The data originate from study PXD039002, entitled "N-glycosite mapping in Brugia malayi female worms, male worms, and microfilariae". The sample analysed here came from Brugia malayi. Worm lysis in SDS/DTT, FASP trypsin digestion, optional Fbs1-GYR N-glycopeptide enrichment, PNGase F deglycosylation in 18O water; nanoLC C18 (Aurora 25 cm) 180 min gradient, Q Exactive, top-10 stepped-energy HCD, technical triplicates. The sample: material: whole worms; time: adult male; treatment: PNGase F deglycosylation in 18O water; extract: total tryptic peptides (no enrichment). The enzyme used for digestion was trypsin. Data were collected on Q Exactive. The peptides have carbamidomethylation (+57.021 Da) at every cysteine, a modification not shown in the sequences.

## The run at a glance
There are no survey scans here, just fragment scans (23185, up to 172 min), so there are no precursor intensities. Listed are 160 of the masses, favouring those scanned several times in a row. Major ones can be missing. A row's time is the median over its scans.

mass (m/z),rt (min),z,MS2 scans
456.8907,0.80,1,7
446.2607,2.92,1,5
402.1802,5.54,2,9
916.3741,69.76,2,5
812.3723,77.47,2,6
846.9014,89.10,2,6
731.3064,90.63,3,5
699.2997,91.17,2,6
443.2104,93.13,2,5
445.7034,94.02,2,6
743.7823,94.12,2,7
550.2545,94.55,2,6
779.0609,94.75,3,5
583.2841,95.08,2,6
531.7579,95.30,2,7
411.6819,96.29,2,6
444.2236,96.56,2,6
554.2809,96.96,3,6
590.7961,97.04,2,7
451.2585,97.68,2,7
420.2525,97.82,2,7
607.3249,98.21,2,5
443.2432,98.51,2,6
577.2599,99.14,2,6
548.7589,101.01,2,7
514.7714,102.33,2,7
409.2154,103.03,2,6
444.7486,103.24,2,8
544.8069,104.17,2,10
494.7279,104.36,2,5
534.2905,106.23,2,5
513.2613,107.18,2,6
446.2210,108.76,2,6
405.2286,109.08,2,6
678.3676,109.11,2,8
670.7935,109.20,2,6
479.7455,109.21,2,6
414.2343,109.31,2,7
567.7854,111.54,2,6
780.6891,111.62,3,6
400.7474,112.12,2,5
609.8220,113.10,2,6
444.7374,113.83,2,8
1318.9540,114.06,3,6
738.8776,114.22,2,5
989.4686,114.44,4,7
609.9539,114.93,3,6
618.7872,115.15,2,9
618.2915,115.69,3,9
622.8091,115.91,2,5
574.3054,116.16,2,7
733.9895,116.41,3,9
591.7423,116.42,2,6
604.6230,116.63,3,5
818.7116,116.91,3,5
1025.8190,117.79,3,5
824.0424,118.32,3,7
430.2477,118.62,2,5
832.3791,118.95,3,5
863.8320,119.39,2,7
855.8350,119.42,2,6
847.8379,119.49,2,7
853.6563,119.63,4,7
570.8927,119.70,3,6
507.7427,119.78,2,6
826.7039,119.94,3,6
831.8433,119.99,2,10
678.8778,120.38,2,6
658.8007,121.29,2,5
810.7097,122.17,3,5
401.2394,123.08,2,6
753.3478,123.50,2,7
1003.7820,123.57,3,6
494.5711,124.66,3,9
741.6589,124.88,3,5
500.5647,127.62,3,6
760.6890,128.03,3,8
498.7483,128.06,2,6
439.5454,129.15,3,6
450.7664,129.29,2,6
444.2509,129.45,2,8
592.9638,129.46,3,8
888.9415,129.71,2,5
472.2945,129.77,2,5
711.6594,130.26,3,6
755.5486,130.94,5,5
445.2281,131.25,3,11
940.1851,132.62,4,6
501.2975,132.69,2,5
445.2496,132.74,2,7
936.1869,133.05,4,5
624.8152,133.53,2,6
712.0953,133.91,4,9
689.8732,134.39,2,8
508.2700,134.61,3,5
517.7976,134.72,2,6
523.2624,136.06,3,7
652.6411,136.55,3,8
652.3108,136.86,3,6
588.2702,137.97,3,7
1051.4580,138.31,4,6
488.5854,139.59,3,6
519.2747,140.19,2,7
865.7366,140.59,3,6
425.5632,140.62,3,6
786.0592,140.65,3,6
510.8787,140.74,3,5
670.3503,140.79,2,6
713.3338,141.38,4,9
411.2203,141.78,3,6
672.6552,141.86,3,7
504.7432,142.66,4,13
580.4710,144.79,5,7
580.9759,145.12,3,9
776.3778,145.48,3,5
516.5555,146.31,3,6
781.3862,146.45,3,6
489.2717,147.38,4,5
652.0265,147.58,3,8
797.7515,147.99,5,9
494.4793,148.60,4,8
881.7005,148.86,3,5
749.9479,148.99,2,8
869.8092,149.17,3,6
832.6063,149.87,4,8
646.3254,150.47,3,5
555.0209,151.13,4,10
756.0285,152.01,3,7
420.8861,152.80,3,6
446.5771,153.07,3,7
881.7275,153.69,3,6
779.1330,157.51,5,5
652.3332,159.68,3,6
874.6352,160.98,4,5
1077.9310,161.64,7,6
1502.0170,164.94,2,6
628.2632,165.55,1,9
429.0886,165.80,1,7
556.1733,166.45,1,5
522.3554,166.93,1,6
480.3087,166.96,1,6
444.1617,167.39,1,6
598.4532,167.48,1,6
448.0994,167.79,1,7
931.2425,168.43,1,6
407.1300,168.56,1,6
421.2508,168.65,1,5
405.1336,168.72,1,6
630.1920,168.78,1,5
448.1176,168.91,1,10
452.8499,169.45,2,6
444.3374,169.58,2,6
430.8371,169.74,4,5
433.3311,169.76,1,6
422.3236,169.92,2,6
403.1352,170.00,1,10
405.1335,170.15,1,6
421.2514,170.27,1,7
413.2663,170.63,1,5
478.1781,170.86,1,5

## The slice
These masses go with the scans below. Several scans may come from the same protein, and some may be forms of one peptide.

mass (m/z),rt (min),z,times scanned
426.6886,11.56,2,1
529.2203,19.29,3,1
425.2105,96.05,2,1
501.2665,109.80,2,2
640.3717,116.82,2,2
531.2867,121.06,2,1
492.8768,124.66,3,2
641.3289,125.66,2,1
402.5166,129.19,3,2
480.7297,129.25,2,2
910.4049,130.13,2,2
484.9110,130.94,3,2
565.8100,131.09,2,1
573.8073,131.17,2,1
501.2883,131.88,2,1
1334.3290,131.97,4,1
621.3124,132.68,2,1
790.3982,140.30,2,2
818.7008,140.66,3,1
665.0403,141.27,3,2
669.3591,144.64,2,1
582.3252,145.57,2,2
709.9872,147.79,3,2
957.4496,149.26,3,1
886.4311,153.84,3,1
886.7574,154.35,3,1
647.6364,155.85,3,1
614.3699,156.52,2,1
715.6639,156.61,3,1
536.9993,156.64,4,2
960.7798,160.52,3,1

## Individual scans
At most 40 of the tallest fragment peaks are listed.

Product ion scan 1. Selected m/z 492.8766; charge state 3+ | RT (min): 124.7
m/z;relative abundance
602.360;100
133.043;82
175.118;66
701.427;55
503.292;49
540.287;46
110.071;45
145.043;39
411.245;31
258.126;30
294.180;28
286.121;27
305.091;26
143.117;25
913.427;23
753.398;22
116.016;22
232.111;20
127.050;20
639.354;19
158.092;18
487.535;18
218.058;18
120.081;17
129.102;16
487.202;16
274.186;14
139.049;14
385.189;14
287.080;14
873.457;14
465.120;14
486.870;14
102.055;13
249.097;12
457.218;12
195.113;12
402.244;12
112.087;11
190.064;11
Call: CGSCVCNVEHVR, high
From: EGF-like domain containing protein (Bm1972, A0A4E9EYU9)
Peak identities:
  102.055 Imm-E
  110.071 Imm-H
  112.087 Imm-R-NH3
  133.043 a1
  158.092 y1-NH3
  175.118 y1
  190.064 a2
  218.058 b2
  274.186 y2
  287.080 b3-H2O
  305.091 b3
  411.245 y3
  457.218 y7++
  465.120 b4
  486.870 precursor-H2O+++
  487.202 precursor-NH3+++
  487.535 precursor-NH3+++ iso1
  540.287 y4
  639.354 y5
  753.398 y6
  913.427 y7

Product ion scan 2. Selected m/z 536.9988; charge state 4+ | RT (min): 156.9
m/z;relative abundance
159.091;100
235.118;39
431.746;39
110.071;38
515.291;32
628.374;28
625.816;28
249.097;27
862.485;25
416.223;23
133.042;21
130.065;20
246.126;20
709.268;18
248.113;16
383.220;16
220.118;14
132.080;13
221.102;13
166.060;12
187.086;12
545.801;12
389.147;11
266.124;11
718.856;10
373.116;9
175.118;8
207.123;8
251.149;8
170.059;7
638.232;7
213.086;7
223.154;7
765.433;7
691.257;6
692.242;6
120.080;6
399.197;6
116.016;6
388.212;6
Call: QHPDCAWCLDPHLVGPSR, high
From: EGF-like domain containing protein (Bm1972, A0A4E9EYU9)
Peak identities:
  110.071 Imm-H
  133.042 Imm-C(cam)
  159.091 Imm-W
  175.118 y1
  207.123 internal HP-CO
  213.086 internal PD
  223.154 internal HL-CO
  235.118 internal HP
  248.113 b2-H2O
  249.097 b2-NH3
  251.149 internal HL
  266.124 b2
  373.116 internal PDC
  383.220 y7++
  389.147 internal CLD
  399.197 y4-NH3
  416.223 y4
  431.746 y8++
  515.291 y5
  545.801 y10++
  625.816 y11++
  628.374 y6
  638.232 b5
  691.257 b6-H2O
  692.242 b6-NH3
  709.268 b6
  718.856 y12++
  765.433 y7
  862.485 y8

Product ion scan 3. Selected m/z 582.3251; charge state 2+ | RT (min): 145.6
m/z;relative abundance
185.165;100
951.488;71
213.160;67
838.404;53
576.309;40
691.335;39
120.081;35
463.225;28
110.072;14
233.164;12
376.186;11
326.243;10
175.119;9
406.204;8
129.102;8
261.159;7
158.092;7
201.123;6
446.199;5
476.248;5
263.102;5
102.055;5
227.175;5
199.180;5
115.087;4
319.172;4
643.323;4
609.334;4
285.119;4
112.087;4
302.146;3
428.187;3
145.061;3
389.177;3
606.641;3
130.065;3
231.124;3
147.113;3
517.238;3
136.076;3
Call: VILFDLGSGSR, high
From: Glycogen [starch] synthase (Bma-gsy-1, A0A4E9FF67)
Peak identities:
  112.087 Imm-R-NH3
  120.081 Imm-F
  145.061 internal GS
  158.092 y1-NH3
  175.119 y1
  185.165 a2
  199.180 internal IL-CO
  213.160 b2
  227.175 internal IL
  233.164 internal LF-CO
  261.159 internal LF
  263.102 internal FD
  302.146 y3-NH3
  319.172 y3
  326.243 b3
  376.186 internal LFD
  389.177 y4-NH3
  406.204 y4
  446.199 y5-NH3
  463.225 y5
  476.248 y9++
  576.309 y6
  691.335 y7
  838.404 y8
  951.488 y9

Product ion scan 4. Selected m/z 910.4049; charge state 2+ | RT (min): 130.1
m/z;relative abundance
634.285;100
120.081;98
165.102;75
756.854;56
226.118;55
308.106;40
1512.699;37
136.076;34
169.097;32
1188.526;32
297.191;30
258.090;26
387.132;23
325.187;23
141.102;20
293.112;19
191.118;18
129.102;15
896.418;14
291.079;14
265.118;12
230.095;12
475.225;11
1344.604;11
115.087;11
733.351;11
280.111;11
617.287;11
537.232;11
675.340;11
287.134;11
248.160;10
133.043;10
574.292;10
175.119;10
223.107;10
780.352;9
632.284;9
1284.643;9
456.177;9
Call: FCPAGVYEYVPCETK, high
From: Electron transfer flavoprotein-ubiquinone oxidoreductase (Bma-let-721.1, A0A5S6PAY8)
Peak identities:
  120.081 Imm-F
  129.102 y1-H2O
  133.043 Imm-C(cam)
  136.076 Imm-Y
  141.102 internal PA-CO
  169.097 internal PA
  226.118 internal PAG
  230.095 internal CP-CO
  248.160 y2
  258.090 internal CP
  265.118 internal YE-CO
  280.111 a2
  293.112 internal YE
  308.106 b2
  325.187 internal PAGV
  387.132 internal PCE
  456.177 internal YEY
  537.232 y4
  617.287 internal PAGVYE
  632.284 b6
  634.285 y5
  733.351 y6
  756.854 y13++
  896.418 y7
  1188.526 y9
  1344.604 y11
  1512.699 y13

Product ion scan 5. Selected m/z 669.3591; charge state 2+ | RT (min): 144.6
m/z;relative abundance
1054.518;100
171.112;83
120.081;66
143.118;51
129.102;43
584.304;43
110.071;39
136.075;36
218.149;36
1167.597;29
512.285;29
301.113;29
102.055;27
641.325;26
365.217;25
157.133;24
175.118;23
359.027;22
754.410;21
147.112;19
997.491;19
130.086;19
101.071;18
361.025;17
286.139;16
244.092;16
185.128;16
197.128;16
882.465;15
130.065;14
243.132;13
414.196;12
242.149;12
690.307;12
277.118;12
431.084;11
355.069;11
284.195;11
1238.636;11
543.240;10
Call: VAIGDQIEFFAK, high
From: EGF-like domain containing protein (Bm1972, A0A4E9EYU9)
Peak identities:
  101.071 Imm-Q
  102.055 Imm-E
  120.081 Imm-F
  129.102 y1-H2O
  130.086 y1-NH3
  143.118 a2
  147.112 y1
  157.133 internal AI-CO
  171.112 b2
  185.128 internal AI
  218.149 y2
  242.149 internal QI
  243.132 internal IE
  244.092 internal DQ
  277.118 internal EF
  284.195 b3
  286.139 internal IGD
  301.113 internal GDQ
  365.217 y3
  414.196 internal IGDQ
  512.285 y4
  584.304 b6
  641.325 y5
  754.410 y6
  882.465 y7
  997.491 y8
  1054.518 y9
  1167.597 y10
  1238.636 y11

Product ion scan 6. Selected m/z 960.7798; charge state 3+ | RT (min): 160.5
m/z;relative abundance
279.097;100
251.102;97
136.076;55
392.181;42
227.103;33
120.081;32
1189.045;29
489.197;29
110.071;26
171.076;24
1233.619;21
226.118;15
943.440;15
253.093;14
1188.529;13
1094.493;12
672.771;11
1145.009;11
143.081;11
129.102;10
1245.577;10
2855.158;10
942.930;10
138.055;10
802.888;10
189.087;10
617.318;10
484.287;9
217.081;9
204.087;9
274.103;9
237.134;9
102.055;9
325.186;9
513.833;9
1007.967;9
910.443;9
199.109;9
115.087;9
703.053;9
Call: DYLLSTSSEPEFDYPQVFYDHVTK, fairly high
From: Guanine nucleotide-binding protein G(s) subunit alpha (bma-gsa-1, A0A0J9Y4U6)
Peak identities:
  102.055 Imm-E
  110.071 Imm-H
  120.081 Imm-F
  129.102 y1-H2O
  136.076 Imm-Y
  171.076 internal ST-H2O
  189.087 internal ST
  199.109 internal EP-CO
  217.081 internal SE
  226.118 internal PQ
  227.103 internal EP
  237.134 internal HV
  251.102 a2
  253.093 internal DH
  279.097 b2
  325.186 internal PQV
  392.181 b3
  484.287 y4
  489.197 internal PEFD
  617.318 y10++
  942.930 y15++
  943.440 y15++ iso1
  1094.493 y18++
  1145.009 y19++
  1188.529 y20++
  1233.619 y10

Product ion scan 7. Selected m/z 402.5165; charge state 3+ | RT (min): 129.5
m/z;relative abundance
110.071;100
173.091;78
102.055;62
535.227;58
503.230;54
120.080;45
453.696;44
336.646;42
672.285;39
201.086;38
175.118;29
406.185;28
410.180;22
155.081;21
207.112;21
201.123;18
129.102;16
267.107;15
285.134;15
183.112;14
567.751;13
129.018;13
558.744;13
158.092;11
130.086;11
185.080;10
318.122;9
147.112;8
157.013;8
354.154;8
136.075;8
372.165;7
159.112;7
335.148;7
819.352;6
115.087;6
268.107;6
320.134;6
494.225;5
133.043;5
Call: AEVSFHEACR, high
From: Acyl-CoA thioesterase 2 C-terminal domain-containing protein (Bm17565, A0A4E9FDT2)
Peak identities:
  102.055 Imm-E
  110.071 Imm-H
  120.080 Imm-F
  133.043 Imm-C(cam)
  158.092 y1-NH3
  173.091 a2
  175.118 y1
  201.086 b2
  267.107 internal HE
  285.134 internal FH
  318.122 y2-NH3
  335.148 y2
  336.646 y5++
  354.154 internal SFH-H2O
  372.165 internal SFH
  406.185 y3
  410.180 y6++
  453.696 y7++
  494.225 y8-H2O++
  503.230 y8++
  535.227 y4
  558.744 y9-H2O++
  567.751 y9++
  672.285 y5
  819.352 y6

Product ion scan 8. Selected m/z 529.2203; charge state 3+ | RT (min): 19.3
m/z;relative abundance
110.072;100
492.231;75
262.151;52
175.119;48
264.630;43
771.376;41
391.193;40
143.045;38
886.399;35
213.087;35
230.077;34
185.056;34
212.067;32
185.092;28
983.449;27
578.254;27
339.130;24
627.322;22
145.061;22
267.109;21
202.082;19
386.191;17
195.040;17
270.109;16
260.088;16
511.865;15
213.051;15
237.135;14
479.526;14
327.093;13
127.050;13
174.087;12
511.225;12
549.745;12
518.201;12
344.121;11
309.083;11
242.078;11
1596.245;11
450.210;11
Call: DNNSGDPDGSVHESR, high
From: Bm10207 (Bm10207, A0A1I9G7D0)
Peak identities:
  110.072 Imm-H
  127.050 internal SG-H2O
  145.061 internal SG
  175.119 y1
  185.092 internal DP-CO
  202.082 a2
  212.067 b2-H2O
  213.051 b2-NH3
  213.087 internal DP
  230.077 b2
  237.135 internal VH
  242.078 internal SGD-H2O
  260.088 internal SGD
  262.151 y2
  264.630 y4++
  267.109 internal HE
  270.109 internal GDP
  327.093 b3-NH3
  344.121 b3
  386.191 y7++
  391.193 y3
  492.231 y9++
  511.225 y4-NH3
  549.745 y10++
  578.254 y11++
  627.322 y5
  771.376 y7
  886.399 y8
  983.449 y9

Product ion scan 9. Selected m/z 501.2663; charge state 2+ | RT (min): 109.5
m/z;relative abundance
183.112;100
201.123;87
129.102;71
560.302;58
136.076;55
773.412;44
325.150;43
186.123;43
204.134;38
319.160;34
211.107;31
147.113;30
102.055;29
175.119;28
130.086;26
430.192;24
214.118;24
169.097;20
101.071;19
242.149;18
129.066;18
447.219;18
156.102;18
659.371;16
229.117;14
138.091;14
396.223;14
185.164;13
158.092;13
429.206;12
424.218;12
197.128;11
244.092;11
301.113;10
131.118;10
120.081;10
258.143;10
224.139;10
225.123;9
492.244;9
Call: EVNVLQDGK, high
From: Acyl-CoA thioesterase 2 C-terminal domain-containing protein (Bm17565, A0A4E9FDT2)
Peak identities:
  101.071 Imm-Q
  102.055 a1
  129.102 y1-H2O
  130.086 y1-NH3
  147.113 y1
  186.123 y2-H2O
  201.123 a2
  204.134 y2
  211.107 b2-H2O
  214.118 internal VN
  229.117 b2
  242.149 internal LQ
  244.092 internal QD
  301.113 internal QDG
  319.160 y3
  325.150 b3-H2O
  424.218 b4-H2O
  429.206 y4-H2O
  430.192 y4-NH3
  447.219 y4
  560.302 y5
  659.371 y6
  773.412 y7

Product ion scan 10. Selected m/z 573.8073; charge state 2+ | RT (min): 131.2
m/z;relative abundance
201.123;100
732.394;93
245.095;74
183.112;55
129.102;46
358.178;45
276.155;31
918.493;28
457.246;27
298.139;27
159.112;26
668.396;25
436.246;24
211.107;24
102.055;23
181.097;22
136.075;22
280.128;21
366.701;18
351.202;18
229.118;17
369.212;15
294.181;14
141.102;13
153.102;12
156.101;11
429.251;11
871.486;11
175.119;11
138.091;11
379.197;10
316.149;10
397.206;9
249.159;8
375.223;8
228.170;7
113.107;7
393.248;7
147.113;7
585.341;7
Call: EVSVPM(ox)IVKE, high
From: D-lactate dehydratase (Bm1804, A0A0H5S602)
Peak identities:
  102.055 a1
  201.123 a2
  211.107 b2-H2O
  228.170 internal VK
  229.118 b2
  245.095 internal PM(ox)
  276.155 y2
  298.139 b3-H2O
  316.149 b3
  358.178 internal PM(ox)I
  366.701 y6++
  375.223 y3
  397.206 b4-H2O
  457.246 internal VPM(ox)I
  585.341 internal PM(ox)IVK
  668.396 y6-CH4SO
  732.394 y6
  918.493 y8

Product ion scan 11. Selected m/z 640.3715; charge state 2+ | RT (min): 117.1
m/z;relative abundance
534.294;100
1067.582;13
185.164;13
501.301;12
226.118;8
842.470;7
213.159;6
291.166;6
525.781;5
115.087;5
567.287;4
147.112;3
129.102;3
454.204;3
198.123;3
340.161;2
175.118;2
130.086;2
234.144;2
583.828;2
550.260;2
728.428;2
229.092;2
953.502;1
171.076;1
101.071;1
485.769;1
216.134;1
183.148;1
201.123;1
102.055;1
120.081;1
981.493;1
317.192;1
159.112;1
Call: IVPQNNLPLGSK, high
From: EGF-like domain containing protein (Bm1972, A0A4E9EYU9)
Peak identities:
  101.071 Imm-Q
  129.102 y1-H2O
  130.086 y1-NH3
  147.112 y1
  185.164 a2
  198.123 internal PQ-CO
  213.159 b2
  216.134 y2-H2O
  226.118 internal PQ
  229.092 internal NN
  234.144 y2
  291.166 y3
  340.161 internal PQN
  454.204 internal PQNN
  485.769 y9++
  501.301 y5
  525.781 y10-NH3++
  534.294 y10++
  567.287 internal PQNNL
  583.828 y11++
  728.428 y7
  842.470 y8
  953.502 y9-NH3
  1067.582 y10

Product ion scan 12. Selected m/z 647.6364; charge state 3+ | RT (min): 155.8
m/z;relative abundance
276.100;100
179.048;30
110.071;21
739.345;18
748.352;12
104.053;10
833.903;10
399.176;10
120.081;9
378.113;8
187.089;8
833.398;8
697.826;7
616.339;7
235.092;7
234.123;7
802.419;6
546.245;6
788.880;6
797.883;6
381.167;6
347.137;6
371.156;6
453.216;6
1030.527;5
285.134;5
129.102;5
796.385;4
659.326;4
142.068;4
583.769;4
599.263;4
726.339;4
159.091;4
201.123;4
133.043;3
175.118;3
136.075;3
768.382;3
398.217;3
Call: NFHFIHPSADLDTVAPC, high
From: Multifunctional fusion protein (Bma-alh-6, A0A0J9Y7J2)
Peak identities:
  110.071 Imm-H
  120.081 Imm-F
  133.043 Imm-C(cam)
  179.048 y1
  201.123 internal TV
  234.123 a2
  276.100 y2
  285.134 internal FH
  347.137 y3
  371.156 internal PSAD
  381.167 b3-H2O
  398.217 internal HFI
  399.176 b3
  546.245 b4
  583.769 b10++
  599.263 internal PSADLD
  659.326 b5
  697.826 b12++
  739.345 b13-H2O++
  748.352 b13++
  788.880 b14-H2O++
  796.385 b6
  797.883 b14++
  833.398 b15++
  833.903 b15++ iso1

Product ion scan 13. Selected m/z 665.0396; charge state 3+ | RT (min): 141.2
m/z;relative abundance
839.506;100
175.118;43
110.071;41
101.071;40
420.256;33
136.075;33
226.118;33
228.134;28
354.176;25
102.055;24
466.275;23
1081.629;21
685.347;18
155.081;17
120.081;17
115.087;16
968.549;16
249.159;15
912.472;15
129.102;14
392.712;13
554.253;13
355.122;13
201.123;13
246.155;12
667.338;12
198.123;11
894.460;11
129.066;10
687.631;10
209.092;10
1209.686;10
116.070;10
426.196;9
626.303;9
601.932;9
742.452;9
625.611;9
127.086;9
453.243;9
Call: QADGVTIVQLEPQQVVLR, fairly high
From: EGF-like domain containing protein (Bm1972, A0A4E9EYU9)
Peak identities:
  101.071 a1
  102.055 Imm-E
  175.118 y1
  198.123 internal PQ-CO
  201.123 internal VT
  226.118 internal PQ
  228.134 internal VQ
  354.176 internal PQQ
  355.122 b4-NH3
  420.256 y7++
  453.243 internal PQQV
  554.253 b6-H2O
  667.338 b7-H2O
  685.347 b7
  742.452 y6
  839.506 y7
  894.460 b9-H2O
  912.472 b9
  968.549 y8
  1081.629 y9
  1209.686 y10

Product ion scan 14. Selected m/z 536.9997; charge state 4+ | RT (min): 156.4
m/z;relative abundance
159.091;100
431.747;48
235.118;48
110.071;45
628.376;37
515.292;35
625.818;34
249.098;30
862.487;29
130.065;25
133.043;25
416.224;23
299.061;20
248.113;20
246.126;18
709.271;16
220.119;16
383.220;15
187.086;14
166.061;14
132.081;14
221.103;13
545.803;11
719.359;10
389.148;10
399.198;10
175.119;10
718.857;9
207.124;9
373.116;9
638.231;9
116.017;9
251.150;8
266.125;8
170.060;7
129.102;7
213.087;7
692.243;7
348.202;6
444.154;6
Same precursor as scan 2. The peaks in common include that scan's y5, y6, y7++, y8, y8++, y10++, y11++ and y12++.
Call: QHPDCAWCLDPHLVGPSR, high
From: EGF-like domain containing protein (Bm1972, A0A4E9EYU9)
Peak identities:
  110.071 Imm-H
  133.043 Imm-C(cam)
  159.091 Imm-W
  175.119 y1
  207.124 internal HP-CO
  213.087 internal PD
  235.118 internal HP
  248.113 b2-H2O
  249.098 b2-NH3
  251.150 internal HL
  266.125 b2
  348.202 internal PHL
  373.116 internal PDC
  383.220 y7++
  389.148 internal CLD
  399.198 y4-NH3
  416.224 y4
  431.747 y8++
  444.154 internal PDCA
  515.292 y5
  545.803 y10++
  625.818 y11++
  628.376 y6
  638.231 b5
  692.243 b6-NH3
  709.271 b6
  718.857 y12++
  719.359 y12++ iso1
  862.487 y8

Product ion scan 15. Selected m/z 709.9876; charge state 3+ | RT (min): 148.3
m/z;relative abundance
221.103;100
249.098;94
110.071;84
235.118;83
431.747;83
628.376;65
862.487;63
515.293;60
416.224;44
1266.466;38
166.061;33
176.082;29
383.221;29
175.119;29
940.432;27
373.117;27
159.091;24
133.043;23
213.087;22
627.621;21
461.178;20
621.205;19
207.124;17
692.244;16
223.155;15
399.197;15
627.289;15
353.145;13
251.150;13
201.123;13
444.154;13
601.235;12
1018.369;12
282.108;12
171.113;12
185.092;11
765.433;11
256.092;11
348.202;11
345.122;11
Compared with scan 2, the neutral mass is about 17.03 Da lighter. Recurring here: that scan's y1, y4, y5, y6, y7, y7++, y8 and y8++. Shifted by that mass: scan 2's b2 to 249.098, b5 to 621.205, b6 to 692.244.
Call: (pyro)-QHPDCAWCLDPHLVGPSR, high
From: EGF-like domain containing protein (Bm1972, A0A4E9EYU9)
Peak identities:
  110.071 Imm-H
  133.043 Imm-C(cam)
  159.091 Imm-W
  175.119 y1
  185.092 internal PS
  207.124 internal HP-CO
  213.087 internal PD
  221.103 a2
  223.155 internal HL-CO
  235.118 internal HP
  249.098 b2
  251.150 internal HL
  348.202 internal PHL
  373.117 internal PDC
  383.221 y7++
  399.197 y4-NH3
  416.224 y4
  431.747 y8++
  444.154 b4-NH3
  461.178 b4
  515.293 y5
  621.205 b5
  627.289 y16+++
  627.621 y16+++ iso1
  628.376 y6
  692.244 b6
  765.433 y7
  862.487 y8
  940.432 y16++
  1266.466 b10

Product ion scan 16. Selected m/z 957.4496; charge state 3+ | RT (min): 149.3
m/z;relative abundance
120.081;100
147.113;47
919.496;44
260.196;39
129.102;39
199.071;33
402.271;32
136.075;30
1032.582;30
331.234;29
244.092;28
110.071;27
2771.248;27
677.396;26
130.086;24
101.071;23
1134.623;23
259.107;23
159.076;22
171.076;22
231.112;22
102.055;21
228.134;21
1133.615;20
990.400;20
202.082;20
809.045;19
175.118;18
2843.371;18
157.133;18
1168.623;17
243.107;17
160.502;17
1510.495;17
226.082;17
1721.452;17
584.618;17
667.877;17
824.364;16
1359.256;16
Call: ENTDSESNLIEFDDQTLNQQFAALK, fairly high
From: Bm2039, isoform c (Bm2039, A0A1I9G512)
Peak identities:
  101.071 Imm-Q
  102.055 a1
  120.081 Imm-F
  129.102 y1-H2O
  130.086 y1-NH3
  147.113 y1
  202.082 internal SN
  226.082 b2-H2O
  228.134 internal NL
  243.107 internal NQ
  244.092 b2
  260.196 y2
  331.234 y3
  402.271 y4
  677.396 y6
  919.496 y8
  990.400 b9
  1032.582 y9

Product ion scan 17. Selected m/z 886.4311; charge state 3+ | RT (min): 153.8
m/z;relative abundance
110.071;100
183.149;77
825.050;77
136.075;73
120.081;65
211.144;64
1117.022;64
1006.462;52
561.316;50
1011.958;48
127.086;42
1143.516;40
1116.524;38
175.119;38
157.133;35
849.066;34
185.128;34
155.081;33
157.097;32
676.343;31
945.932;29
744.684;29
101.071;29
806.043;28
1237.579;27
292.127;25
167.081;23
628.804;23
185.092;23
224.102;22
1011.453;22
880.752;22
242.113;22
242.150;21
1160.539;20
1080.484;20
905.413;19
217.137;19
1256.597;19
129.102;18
Call: IAGPSPIMYQVEDIHTNDDLCIR, high
From: Acyl-CoA thioesterase 2 C-terminal domain-containing protein (Bm17565, A0A4E9FDT2)
Peak identities:
  101.071 Imm-Q
  110.071 Imm-H
  127.086 internal GP-CO
  136.075 Imm-Y
  155.081 internal GP
  157.097 internal PS-CO
  157.133 a2
  167.081 internal PS-H2O
  175.119 y1
  183.149 internal PI-CO
  185.092 internal PS
  185.128 b2
  211.144 internal PI
  224.102 internal GPS-H2O
  242.113 internal GPS
  242.150 b3
  292.127 internal YQ
  561.316 y4
  628.804 y10++
  676.343 y5
  806.043 y20+++
  825.050 y21+++
  880.752 precursor-NH3+++
  905.413 y7
  945.932 y15++
  1006.462 y8
  1011.453 y16++
  1011.958 y16++ iso1
  1116.524 y18++
  1117.022 y18++ iso1
  1143.516 y9
  1256.597 y10

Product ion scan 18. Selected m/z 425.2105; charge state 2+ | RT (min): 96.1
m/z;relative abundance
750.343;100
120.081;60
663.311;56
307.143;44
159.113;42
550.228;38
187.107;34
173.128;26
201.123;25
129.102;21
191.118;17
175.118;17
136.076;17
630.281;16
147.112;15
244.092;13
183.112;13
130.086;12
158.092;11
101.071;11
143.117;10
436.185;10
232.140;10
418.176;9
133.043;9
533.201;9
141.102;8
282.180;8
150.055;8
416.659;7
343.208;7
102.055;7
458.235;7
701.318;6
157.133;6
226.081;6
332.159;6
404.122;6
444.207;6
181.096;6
Call: VSLNECK, high
From: EGF-like domain containing protein (Bm1972, A0A4E9EYU9)
Peak identities:
  102.055 Imm-E
  129.102 y1-H2O
  130.086 y1-NH3
  133.043 Imm-C(cam)
  147.112 y1
  159.113 a2
  173.128 internal SL-CO
  183.112 internal SL-H2O
  187.107 b2
  201.123 internal SL
  226.081 internal NE-H2O
  244.092 internal NE
  282.180 b3-H2O
  307.143 y2
  332.159 y5++
  404.122 internal NEC
  418.176 y3-H2O
  436.185 y3
  444.207 internal SLNE
  533.201 y4-NH3
  550.228 y4
  663.311 y5
  750.343 y6

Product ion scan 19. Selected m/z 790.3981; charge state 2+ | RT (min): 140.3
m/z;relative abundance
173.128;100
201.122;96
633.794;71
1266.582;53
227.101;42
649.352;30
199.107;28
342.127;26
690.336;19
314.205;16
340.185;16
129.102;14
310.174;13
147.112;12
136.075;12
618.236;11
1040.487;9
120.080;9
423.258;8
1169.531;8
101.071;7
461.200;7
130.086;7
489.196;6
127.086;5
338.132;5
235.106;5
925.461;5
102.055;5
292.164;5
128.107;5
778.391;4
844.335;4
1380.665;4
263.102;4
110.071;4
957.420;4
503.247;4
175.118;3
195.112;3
Call: TVIPEDFEPELYK, high
From: Electron transfer flavoprotein-ubiquinone oxidoreductase (Bma-let-721.1, A0A5S6PAY8)
Peak identities:
  102.055 Imm-E
  120.080 Imm-F
  129.102 y1-H2O
  130.086 y1-NH3
  136.075 Imm-Y
  147.112 y1
  173.128 a2
  199.107 internal PE-CO
  201.122 b2
  227.101 internal PE
  235.106 internal DF-CO
  263.102 internal DF
  292.164 y2-H2O
  310.174 y2
  314.205 b3
  340.185 internal IPE
  342.127 internal PED
  423.258 y3
  489.196 internal PEDF
  503.247 internal PELY
  618.236 internal PEDFE
  633.794 y10++
  649.352 y5
  690.336 y11++
  778.391 y6
  925.461 y7
  1040.487 y8
  1169.531 y9
  1266.582 y10

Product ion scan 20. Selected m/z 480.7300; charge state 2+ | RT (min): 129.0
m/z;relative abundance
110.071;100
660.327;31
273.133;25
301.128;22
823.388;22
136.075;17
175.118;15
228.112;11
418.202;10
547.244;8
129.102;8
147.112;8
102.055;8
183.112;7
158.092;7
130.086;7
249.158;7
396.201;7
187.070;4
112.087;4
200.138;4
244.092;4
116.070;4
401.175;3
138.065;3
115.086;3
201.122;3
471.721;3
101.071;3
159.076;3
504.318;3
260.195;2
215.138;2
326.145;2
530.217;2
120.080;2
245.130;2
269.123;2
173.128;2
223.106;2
Call: HYLEGGER, high
From: Electron transfer flavoprotein-ubiquinone oxidoreductase (Bma-let-721.1, A0A5S6PAY8)
Peak identities:
  102.055 Imm-E
  110.071 Imm-H
  112.087 Imm-R-NH3
  136.075 Imm-Y
  158.092 y1-NH3
  159.076 internal EG-CO
  175.118 y1
  187.070 internal EG
  244.092 internal EGG
  273.133 a2
  301.128 b2
  396.201 b3-H2O
  401.175 y4-NH3
  418.202 y4
  471.721 precursor-H2O++
  530.217 y5-NH3
  547.244 y5
  660.327 y6
  823.388 y7

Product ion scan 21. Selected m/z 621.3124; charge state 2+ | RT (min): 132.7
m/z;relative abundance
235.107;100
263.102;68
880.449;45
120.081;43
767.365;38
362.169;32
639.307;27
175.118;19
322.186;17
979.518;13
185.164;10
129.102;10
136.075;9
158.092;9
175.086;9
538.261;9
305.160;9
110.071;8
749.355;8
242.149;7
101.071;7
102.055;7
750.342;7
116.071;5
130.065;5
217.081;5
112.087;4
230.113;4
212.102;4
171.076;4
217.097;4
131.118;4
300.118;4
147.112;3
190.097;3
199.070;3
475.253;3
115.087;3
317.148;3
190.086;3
Call: DFVIQTSEFR, high
From: EGF-like domain containing protein (Bm1972, A0A4E9EYU9)
Peak identities:
  101.071 Imm-Q
  102.055 Imm-E
  112.087 Imm-R-NH3
  120.081 Imm-F
  158.092 y1-NH3
  175.118 y1
  199.070 internal SE-H2O
  212.102 internal QT-H2O
  217.081 internal SE
  230.113 internal QT
  235.107 a2
  242.149 internal IQ
  263.102 b2
  305.160 y2-NH3
  322.186 y2
  362.169 b3
  475.253 b4
  538.261 y4
  639.307 y5
  749.355 y6-H2O
  750.342 y6-NH3
  767.365 y6
  880.449 y7
  979.518 y8

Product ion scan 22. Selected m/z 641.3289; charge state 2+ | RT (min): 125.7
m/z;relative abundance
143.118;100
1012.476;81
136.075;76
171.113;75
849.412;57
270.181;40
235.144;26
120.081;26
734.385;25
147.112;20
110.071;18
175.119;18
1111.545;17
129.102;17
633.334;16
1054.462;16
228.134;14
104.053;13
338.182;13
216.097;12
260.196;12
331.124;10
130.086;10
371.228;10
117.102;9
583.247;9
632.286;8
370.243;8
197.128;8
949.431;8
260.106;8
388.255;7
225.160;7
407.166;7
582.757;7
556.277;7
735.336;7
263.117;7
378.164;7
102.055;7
Call: GIVYDTGGMQIK, high
From: Aminopeptidase ZK353.6 in chromosome III, putative (bma-lap-1, A0A0J9XW25)
Peak identities:
  104.053 Imm-M
  129.102 y1-H2O
  130.086 y1-NH3
  136.075 Imm-Y
  143.118 a2
  147.112 y1
  171.113 b2
  216.097 internal TGG
  260.106 internal MQ
  260.196 y2
  270.181 b3
  331.124 internal DTGG
  370.243 y3-H2O
  371.228 y3-NH3
  378.164 internal VYD
  388.255 y3
  556.277 y10++
  633.334 y6
  734.385 y7
  849.412 y8
  1012.476 y9
  1111.545 y10

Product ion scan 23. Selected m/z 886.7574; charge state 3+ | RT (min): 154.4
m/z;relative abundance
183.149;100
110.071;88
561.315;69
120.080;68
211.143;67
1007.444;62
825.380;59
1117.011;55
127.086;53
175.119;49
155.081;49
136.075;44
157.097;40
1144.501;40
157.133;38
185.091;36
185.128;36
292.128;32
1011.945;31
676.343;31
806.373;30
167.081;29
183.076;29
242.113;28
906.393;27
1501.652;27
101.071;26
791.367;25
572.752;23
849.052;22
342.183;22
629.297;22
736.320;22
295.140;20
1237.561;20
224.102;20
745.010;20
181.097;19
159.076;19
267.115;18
Against scan 17, the neutral mass is about 0.98 Da heavier. The peaks in common include that scan's b2, y1, y4 and y5. Shifted by that mass, divided by the ion's charge: scan 17's y7 to 906.393, y8 to 1007.444, y9 to 1144.501, y10++ to 629.297, y16++ to 1011.945.
Call: IAGPSPIMYQVEDIHTN(deam)DDLCIR, high
From: Acyl-CoA thioesterase 2 C-terminal domain-containing protein (Bm17565, A0A4E9FDT2)
Peak identities:
  101.071 Imm-Q
  110.071 Imm-H
  127.086 internal GP-CO
  136.075 Imm-Y
  155.081 internal GP
  157.097 internal PS-CO
  157.133 a2
  167.081 internal PS-H2O
  175.119 y1
  183.149 internal PI-CO
  185.091 internal PS
  185.128 b2
  211.143 internal PI
  224.102 internal GPS-H2O
  242.113 internal GPS
  292.128 internal YQ
  342.183 internal PIM
  561.315 y4
  572.752 y9++
  629.297 y10++
  676.343 y5
  791.367 y6
  806.373 y20+++
  825.380 y21+++
  906.393 y7
  1007.444 y8
  1011.945 y16++
  1117.011 y18++
  1144.501 y9
  1237.561 y21++
  1501.652 y12

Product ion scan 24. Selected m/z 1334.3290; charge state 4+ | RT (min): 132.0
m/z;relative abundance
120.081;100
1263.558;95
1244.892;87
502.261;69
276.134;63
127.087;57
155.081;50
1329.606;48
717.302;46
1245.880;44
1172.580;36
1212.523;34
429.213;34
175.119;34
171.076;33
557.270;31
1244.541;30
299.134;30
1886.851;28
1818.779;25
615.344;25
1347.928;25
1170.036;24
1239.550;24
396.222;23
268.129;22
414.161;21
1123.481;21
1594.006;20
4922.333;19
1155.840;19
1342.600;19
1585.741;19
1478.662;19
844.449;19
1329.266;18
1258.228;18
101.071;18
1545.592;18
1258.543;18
Call: no confident match

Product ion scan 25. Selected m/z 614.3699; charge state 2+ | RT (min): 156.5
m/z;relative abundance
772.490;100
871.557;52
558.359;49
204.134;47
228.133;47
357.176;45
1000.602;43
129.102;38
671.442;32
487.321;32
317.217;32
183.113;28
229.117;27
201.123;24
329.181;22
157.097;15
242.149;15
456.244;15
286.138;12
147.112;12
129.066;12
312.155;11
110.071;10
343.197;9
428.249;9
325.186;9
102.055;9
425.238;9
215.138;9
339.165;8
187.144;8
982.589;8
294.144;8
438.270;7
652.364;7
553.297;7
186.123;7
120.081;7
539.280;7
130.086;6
Call: AGVEVTIAGLLGK, high
From: D-lactate dehydratase (Bm1804, A0A0H5S602)
Peak identities:
  102.055 Imm-E
  129.066 b2
  129.102 y1-H2O
  130.086 y1-NH3
  147.112 y1
  157.097 internal GV
  183.113 internal VT-H2O
  186.123 y2-H2O
  187.144 internal TI-CO
  201.123 internal VT
  204.134 y2
  215.138 internal TI
  228.133 b3
  229.117 internal VE
  242.149 internal IAG
  286.138 internal GVE
  317.217 y3
  329.181 a4
  339.165 b4-H2O
  343.197 internal TIAG
  357.176 b4
  428.249 a5
  456.244 b5
  487.321 y5
  539.280 b6-H2O
  558.359 y6
  652.364 b7-H2O
  671.442 y7
  772.490 y8
  871.557 y9
  982.589 y10-H2O
  1000.602 y10

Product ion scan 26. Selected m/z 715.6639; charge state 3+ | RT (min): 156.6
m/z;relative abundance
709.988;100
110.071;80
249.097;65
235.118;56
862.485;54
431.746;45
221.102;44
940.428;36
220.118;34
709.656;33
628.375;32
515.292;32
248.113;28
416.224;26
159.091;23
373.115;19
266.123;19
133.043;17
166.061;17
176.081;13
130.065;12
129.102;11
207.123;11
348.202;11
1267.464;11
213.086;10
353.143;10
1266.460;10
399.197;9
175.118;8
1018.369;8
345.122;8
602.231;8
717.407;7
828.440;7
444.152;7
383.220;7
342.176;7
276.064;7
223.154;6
Same neutral mass as scan 14, in a different charge state and at about the same time. The peaks in common include that scan's b2, y1, y4, y5, y6, y7++, y8 and y8++.
Call: QHPDCAWCLDPHLVGPSR, fairly high
From: EGF-like domain containing protein (Bm1972, A0A4E9EYU9)
Peak identities:
  110.071 Imm-H
  133.043 Imm-C(cam)
  159.091 Imm-W
  175.118 y1
  207.123 internal HP-CO
  213.086 internal PD
  235.118 internal HP
  248.113 b2-H2O
  249.097 b2-NH3
  266.123 b2
  276.064 internal DC
  342.176 y3-NH3
  348.202 internal PHL
  373.115 internal PDC
  383.220 y7++
  399.197 y4-NH3
  416.224 y4
  431.746 y8++
  444.152 internal PDCA
  515.292 y5
  628.375 y6
  709.656 precursor-H2O+++
  709.988 precursor-NH3+++
  862.485 y8
  940.428 y16++
  1266.460 b10-NH3
  1267.464 b10-NH3 iso1

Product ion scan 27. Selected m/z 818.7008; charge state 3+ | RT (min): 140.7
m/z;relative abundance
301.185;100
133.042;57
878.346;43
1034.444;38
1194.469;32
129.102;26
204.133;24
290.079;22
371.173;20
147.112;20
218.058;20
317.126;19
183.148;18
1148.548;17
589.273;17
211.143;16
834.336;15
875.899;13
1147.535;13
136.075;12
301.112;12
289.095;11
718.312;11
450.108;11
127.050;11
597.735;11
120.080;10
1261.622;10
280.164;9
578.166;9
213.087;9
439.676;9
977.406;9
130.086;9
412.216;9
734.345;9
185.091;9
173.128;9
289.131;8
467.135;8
Call: LSPLCYGAGDLICGVCECQPGK, high
From: EGF-like domain containing protein (Bm1972, A0A4E9EYU9)
Peak identities:
  129.102 y1-H2O
  130.086 y1-NH3
  133.042 Imm-C(cam)
  136.075 Imm-Y
  147.112 y1
  173.128 a2
  183.148 internal PL-CO
  185.091 internal SP
  204.133 y2
  211.143 internal PL
  218.058 internal CG
  280.164 b3-H2O
  289.095 internal CQ
  290.079 internal CE
  301.112 internal GAGD
  301.185 y3
  317.126 internal CGV
  371.173 internal PLC
  412.216 y4-NH3
  439.676 y7++
  450.108 internal CEC
  578.166 internal CECQ
  589.273 y5
  597.735 y10++
  718.312 y6
  734.345 b6
  878.346 y7
  977.406 y8
  1034.444 b10
  1147.535 b11
  1148.548 b11 iso1
  1194.469 y10

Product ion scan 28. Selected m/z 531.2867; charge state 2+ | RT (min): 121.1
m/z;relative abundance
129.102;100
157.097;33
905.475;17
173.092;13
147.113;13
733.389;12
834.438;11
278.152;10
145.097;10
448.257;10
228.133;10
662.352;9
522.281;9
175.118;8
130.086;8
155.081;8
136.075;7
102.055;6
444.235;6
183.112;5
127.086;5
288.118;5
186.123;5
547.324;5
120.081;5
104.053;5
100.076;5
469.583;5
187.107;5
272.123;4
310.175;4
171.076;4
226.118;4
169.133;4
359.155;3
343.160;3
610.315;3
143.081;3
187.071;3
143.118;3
Call: GVATADVGIMK, high
From: Electron transfer flavoprotein-ubiquinone oxidoreductase (Bma-let-721.1, A0A5S6PAY8)
Peak identities:
  104.053 Imm-M
  129.102 a2
  130.086 y1-NH3
  145.097 internal AT-CO
  147.113 y1
  155.081 internal AT-H2O
  157.097 b2
  173.092 internal AT
  187.071 internal AD
  228.133 b3
  272.123 internal DVG
  278.152 y2
  288.118 internal TAD
  343.160 internal ADVG
  359.155 internal ATAD
  444.235 y9-H2O++
  448.257 y4
  522.281 precursor-H2O++
  547.324 y5
  662.352 y6
  733.389 y7
  834.438 y8
  905.475 y9

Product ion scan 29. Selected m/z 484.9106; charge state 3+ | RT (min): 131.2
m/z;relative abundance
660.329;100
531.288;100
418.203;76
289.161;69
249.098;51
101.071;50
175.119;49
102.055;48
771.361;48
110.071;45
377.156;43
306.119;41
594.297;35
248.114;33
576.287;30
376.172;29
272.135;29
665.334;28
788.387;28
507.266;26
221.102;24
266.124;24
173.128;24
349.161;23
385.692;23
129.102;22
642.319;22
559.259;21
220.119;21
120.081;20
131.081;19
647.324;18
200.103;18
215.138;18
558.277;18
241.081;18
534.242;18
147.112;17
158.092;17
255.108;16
Call: QHGALSAQELENR, high
From: EGF-like domain containing protein (Bm1972, A0A4E9EYU9)
Peak identities:
  101.071 a1
  102.055 Imm-E
  110.071 Imm-H
  158.092 y1-NH3
  175.119 y1
  200.103 internal AQ
  248.114 b2-H2O
  249.098 b2-NH3
  266.124 b2
  272.135 y2-NH3
  289.161 y2
  306.119 b3-NH3
  376.172 b4-H2O
  377.156 b4-NH3
  385.692 y6-H2O++
  418.203 y3
  507.266 b5
  531.288 y4
  576.287 b6-H2O
  594.297 b6
  642.319 y5-H2O
  647.324 b7-H2O
  660.329 y5
  665.334 b7
  771.361 y6-NH3
  788.387 y6

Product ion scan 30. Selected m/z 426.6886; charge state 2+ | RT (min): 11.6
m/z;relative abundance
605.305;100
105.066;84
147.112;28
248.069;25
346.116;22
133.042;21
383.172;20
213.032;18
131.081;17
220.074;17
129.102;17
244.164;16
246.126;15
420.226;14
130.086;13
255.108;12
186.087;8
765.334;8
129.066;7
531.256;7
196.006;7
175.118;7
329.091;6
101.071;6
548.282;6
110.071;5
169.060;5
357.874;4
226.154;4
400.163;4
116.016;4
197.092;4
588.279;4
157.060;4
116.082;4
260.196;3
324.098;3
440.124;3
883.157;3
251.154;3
Call: SCGQCIK, high
From: EGF-like domain containing protein (Bm1972, A0A4E9EYU9)
Peak identities:
  101.071 Imm-Q
  129.102 y1-H2O
  130.086 y1-NH3
  133.042 Imm-C(cam)
  147.112 y1
  186.087 internal GQ
  220.074 a2
  248.069 b2
  260.196 y2
  346.116 internal CGQ
  383.172 y6++
  420.226 y3
  531.256 y4-NH3
  548.282 y4
  588.279 y5-NH3
  605.305 y5
  765.334 y6

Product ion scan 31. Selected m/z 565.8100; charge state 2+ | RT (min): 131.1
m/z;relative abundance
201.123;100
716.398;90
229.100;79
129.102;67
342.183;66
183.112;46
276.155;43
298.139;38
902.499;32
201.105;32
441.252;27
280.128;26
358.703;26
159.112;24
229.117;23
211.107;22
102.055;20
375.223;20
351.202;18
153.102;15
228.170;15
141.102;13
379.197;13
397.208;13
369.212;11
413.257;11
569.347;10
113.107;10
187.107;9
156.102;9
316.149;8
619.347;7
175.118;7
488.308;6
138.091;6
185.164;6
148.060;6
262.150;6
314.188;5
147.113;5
Relative to scan 10, the neutral mass is about 15.99 Da lighter. Recurring here: that scan's b2, b3, y2 and y3. Shifted by that mass, divided by the ion's charge: scan 10's y6 to 716.398, y6++ to 358.703, y8 to 902.499.
Call: EVSVPMIVKE, high
From: D-lactate dehydratase (Bm1804, A0A0H5S602)
Peak identities:
  102.055 a1
  148.060 y1
  159.112 internal VS-CO
  187.107 internal VS
  201.105 internal PM-CO
  201.123 a2
  211.107 b2-H2O
  228.170 internal VK
  229.100 internal PM
  229.117 b2
  276.155 y2
  298.139 b3-H2O
  316.149 b3
  342.183 internal PMI
  358.703 y6++
  375.223 y3
  397.208 b4-H2O
  441.252 internal VPMI
  488.308 y4
  569.347 internal PMIVK
  619.347 y5
  716.398 y6
  902.499 y8

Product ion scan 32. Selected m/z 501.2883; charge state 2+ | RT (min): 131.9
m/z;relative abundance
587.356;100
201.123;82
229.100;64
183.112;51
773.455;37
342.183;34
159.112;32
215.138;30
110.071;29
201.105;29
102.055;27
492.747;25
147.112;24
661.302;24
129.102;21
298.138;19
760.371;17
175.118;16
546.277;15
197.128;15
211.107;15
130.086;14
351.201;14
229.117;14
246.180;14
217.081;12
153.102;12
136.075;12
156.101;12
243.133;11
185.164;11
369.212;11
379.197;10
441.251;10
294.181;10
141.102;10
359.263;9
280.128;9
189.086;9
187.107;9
Relative to scan 31, this peptide measures about 129.04 Da lighter. Recurring here: scan 31's b2. Shifted by that mass, divided by the ion's charge: that scan's y2 to 147.112 (y1 here), y3 to 246.180 (y2 here), y4 to 359.263 (y3 here), y6 to 587.356 (y5 here), y6++ to 294.181 (y5++ here).
Call: EVSVPMIVK, high
From: D-lactate dehydratase (Bm1804, A0A0H5S602)
Peak identities:
  102.055 a1
  129.102 y1-H2O
  130.086 y1-NH3
  147.112 y1
  201.123 a2
  211.107 b2-H2O
  229.117 b2
  246.180 y2
  294.181 y5++
  298.138 b3-H2O
  342.183 internal PMI
  359.263 y3
  441.251 internal VPMI
  587.356 y5
  773.455 y7

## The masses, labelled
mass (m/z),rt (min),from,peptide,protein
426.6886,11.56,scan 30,SCGQCIK,EGF-like domain containing protein (A0A4E9EYU9)
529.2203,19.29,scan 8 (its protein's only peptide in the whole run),DNNSGDPDGSVHESR,Bm10207 (A0A1I9G7D0) (rests on one peptide)
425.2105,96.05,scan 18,VSLNECK,EGF-like domain containing protein (A0A4E9EYU9)
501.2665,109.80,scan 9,EVNVLQDGK,Acyl-CoA thioesterase 2 C-terminal domain-containing protein (A0A4E9FDT2)
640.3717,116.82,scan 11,IVPQNNLPLGSK,EGF-like domain containing protein (A0A4E9EYU9)
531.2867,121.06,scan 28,GVATADVGIMK,Bma-let-721.1
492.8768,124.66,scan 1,CGSCVCNVEHVR,EGF-like domain containing protein (A0A4E9EYU9)
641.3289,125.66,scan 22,GIVYDTGGMQIK,bma-lap-1
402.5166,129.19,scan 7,AEVSFHEACR,Acyl-CoA thioesterase 2 C-terminal domain-containing protein (A0A4E9FDT2)
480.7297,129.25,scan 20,HYLEGGER,Bma-let-721.1
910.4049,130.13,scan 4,FCPAGVYEYVPCETK,Bma-let-721.1
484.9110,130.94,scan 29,QHGALSAQELENR,EGF-like domain containing protein (A0A4E9EYU9)
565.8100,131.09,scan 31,EVSVPMIVKE,D-lactate dehydratase (A0A0H5S602)
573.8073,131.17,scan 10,EVSVPM(ox)IVKE,D-lactate dehydratase (A0A0H5S602)
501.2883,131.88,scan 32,EVSVPMIVK,D-lactate dehydratase (A0A0H5S602)
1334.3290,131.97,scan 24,not assigned,-
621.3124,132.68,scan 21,DFVIQTSEFR,EGF-like domain containing protein (A0A4E9EYU9)
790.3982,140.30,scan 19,TVIPEDFEPELYK,Bma-let-721.1
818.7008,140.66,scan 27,LSPLCYGAGDLICGVCECQPGK,EGF-like domain containing protein (A0A4E9EYU9)
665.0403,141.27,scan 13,QADGVTIVQLEPQQVVLR,EGF-like domain containing protein (A0A4E9EYU9)
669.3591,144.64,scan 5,VAIGDQIEFFAK,EGF-like domain containing protein (A0A4E9EYU9)
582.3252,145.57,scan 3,VILFDLGSGSR,Bma-gsy-1
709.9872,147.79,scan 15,(pyro)-QHPDCAWCLDPHLVGPSR,EGF-like domain containing protein (A0A4E9EYU9)
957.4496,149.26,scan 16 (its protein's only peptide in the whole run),ENTDSESNLIEFDDQTLNQQFAALK,"Bm2039, isoform c (A0A1I9G512) (rests on one peptide)"
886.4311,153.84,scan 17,IAGPSPIMYQVEDIHTNDDLCIR,Acyl-CoA thioesterase 2 C-terminal domain-containing protein (A0A4E9FDT2)
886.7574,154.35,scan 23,IAGPSPIMYQVEDIHTN(deam)DDLCIR,Acyl-CoA thioesterase 2 C-terminal domain-containing protein (A0A4E9FDT2)
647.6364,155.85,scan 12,NFHFIHPSADLDTVAPC,Bma-alh-6
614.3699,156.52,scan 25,AGVEVTIAGLLGK,D-lactate dehydratase (A0A0H5S602)
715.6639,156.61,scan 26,QHPDCAWCLDPHLVGPSR,EGF-like domain containing protein (A0A4E9EYU9)
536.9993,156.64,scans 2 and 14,QHPDCAWCLDPHLVGPSR,EGF-like domain containing protein (A0A4E9EYU9)
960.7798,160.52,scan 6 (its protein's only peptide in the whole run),DYLLSTSSEPEFDYPQVFYDHVTK,bma-gsa-1 (rests on one peptide)

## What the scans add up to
- Scans 1, 2, 5, 11, 13, 14, 15, 18, 21, 26, 27, 29 and 30: 10 peptides of EGF-like domain containing protein (Bm1972, A0A4E9EYU9). These scans cover residues 35-59, 84-113, 137-146, 171-189, 228-249, 260-272 and 290-301 of its 516 residues.
- Scans 4, 19, 20 and 28: 4 peptides of Electron transfer flavoprotein-ubiquinone oxidoreductase (Bma-let-721.1, A0A5S6PAY8). These scans cover residues 195-205, 334-341, 407-419 and 538-552 of its 596 residues.
- Scans 7, 9, 17 and 23: 3 peptides of Acyl-CoA thioesterase 2 C-terminal domain-containing protein (Bm17565, A0A4E9FDT2). These scans cover residues 109-140 and 145-154 of its 350 residues.
- Scans 10, 25, 31 and 32: 3 peptides of D-lactate dehydratase (Bm1804, A0A0H5S602). These scans cover residues 63-75 and 212-221 of its 221 residues.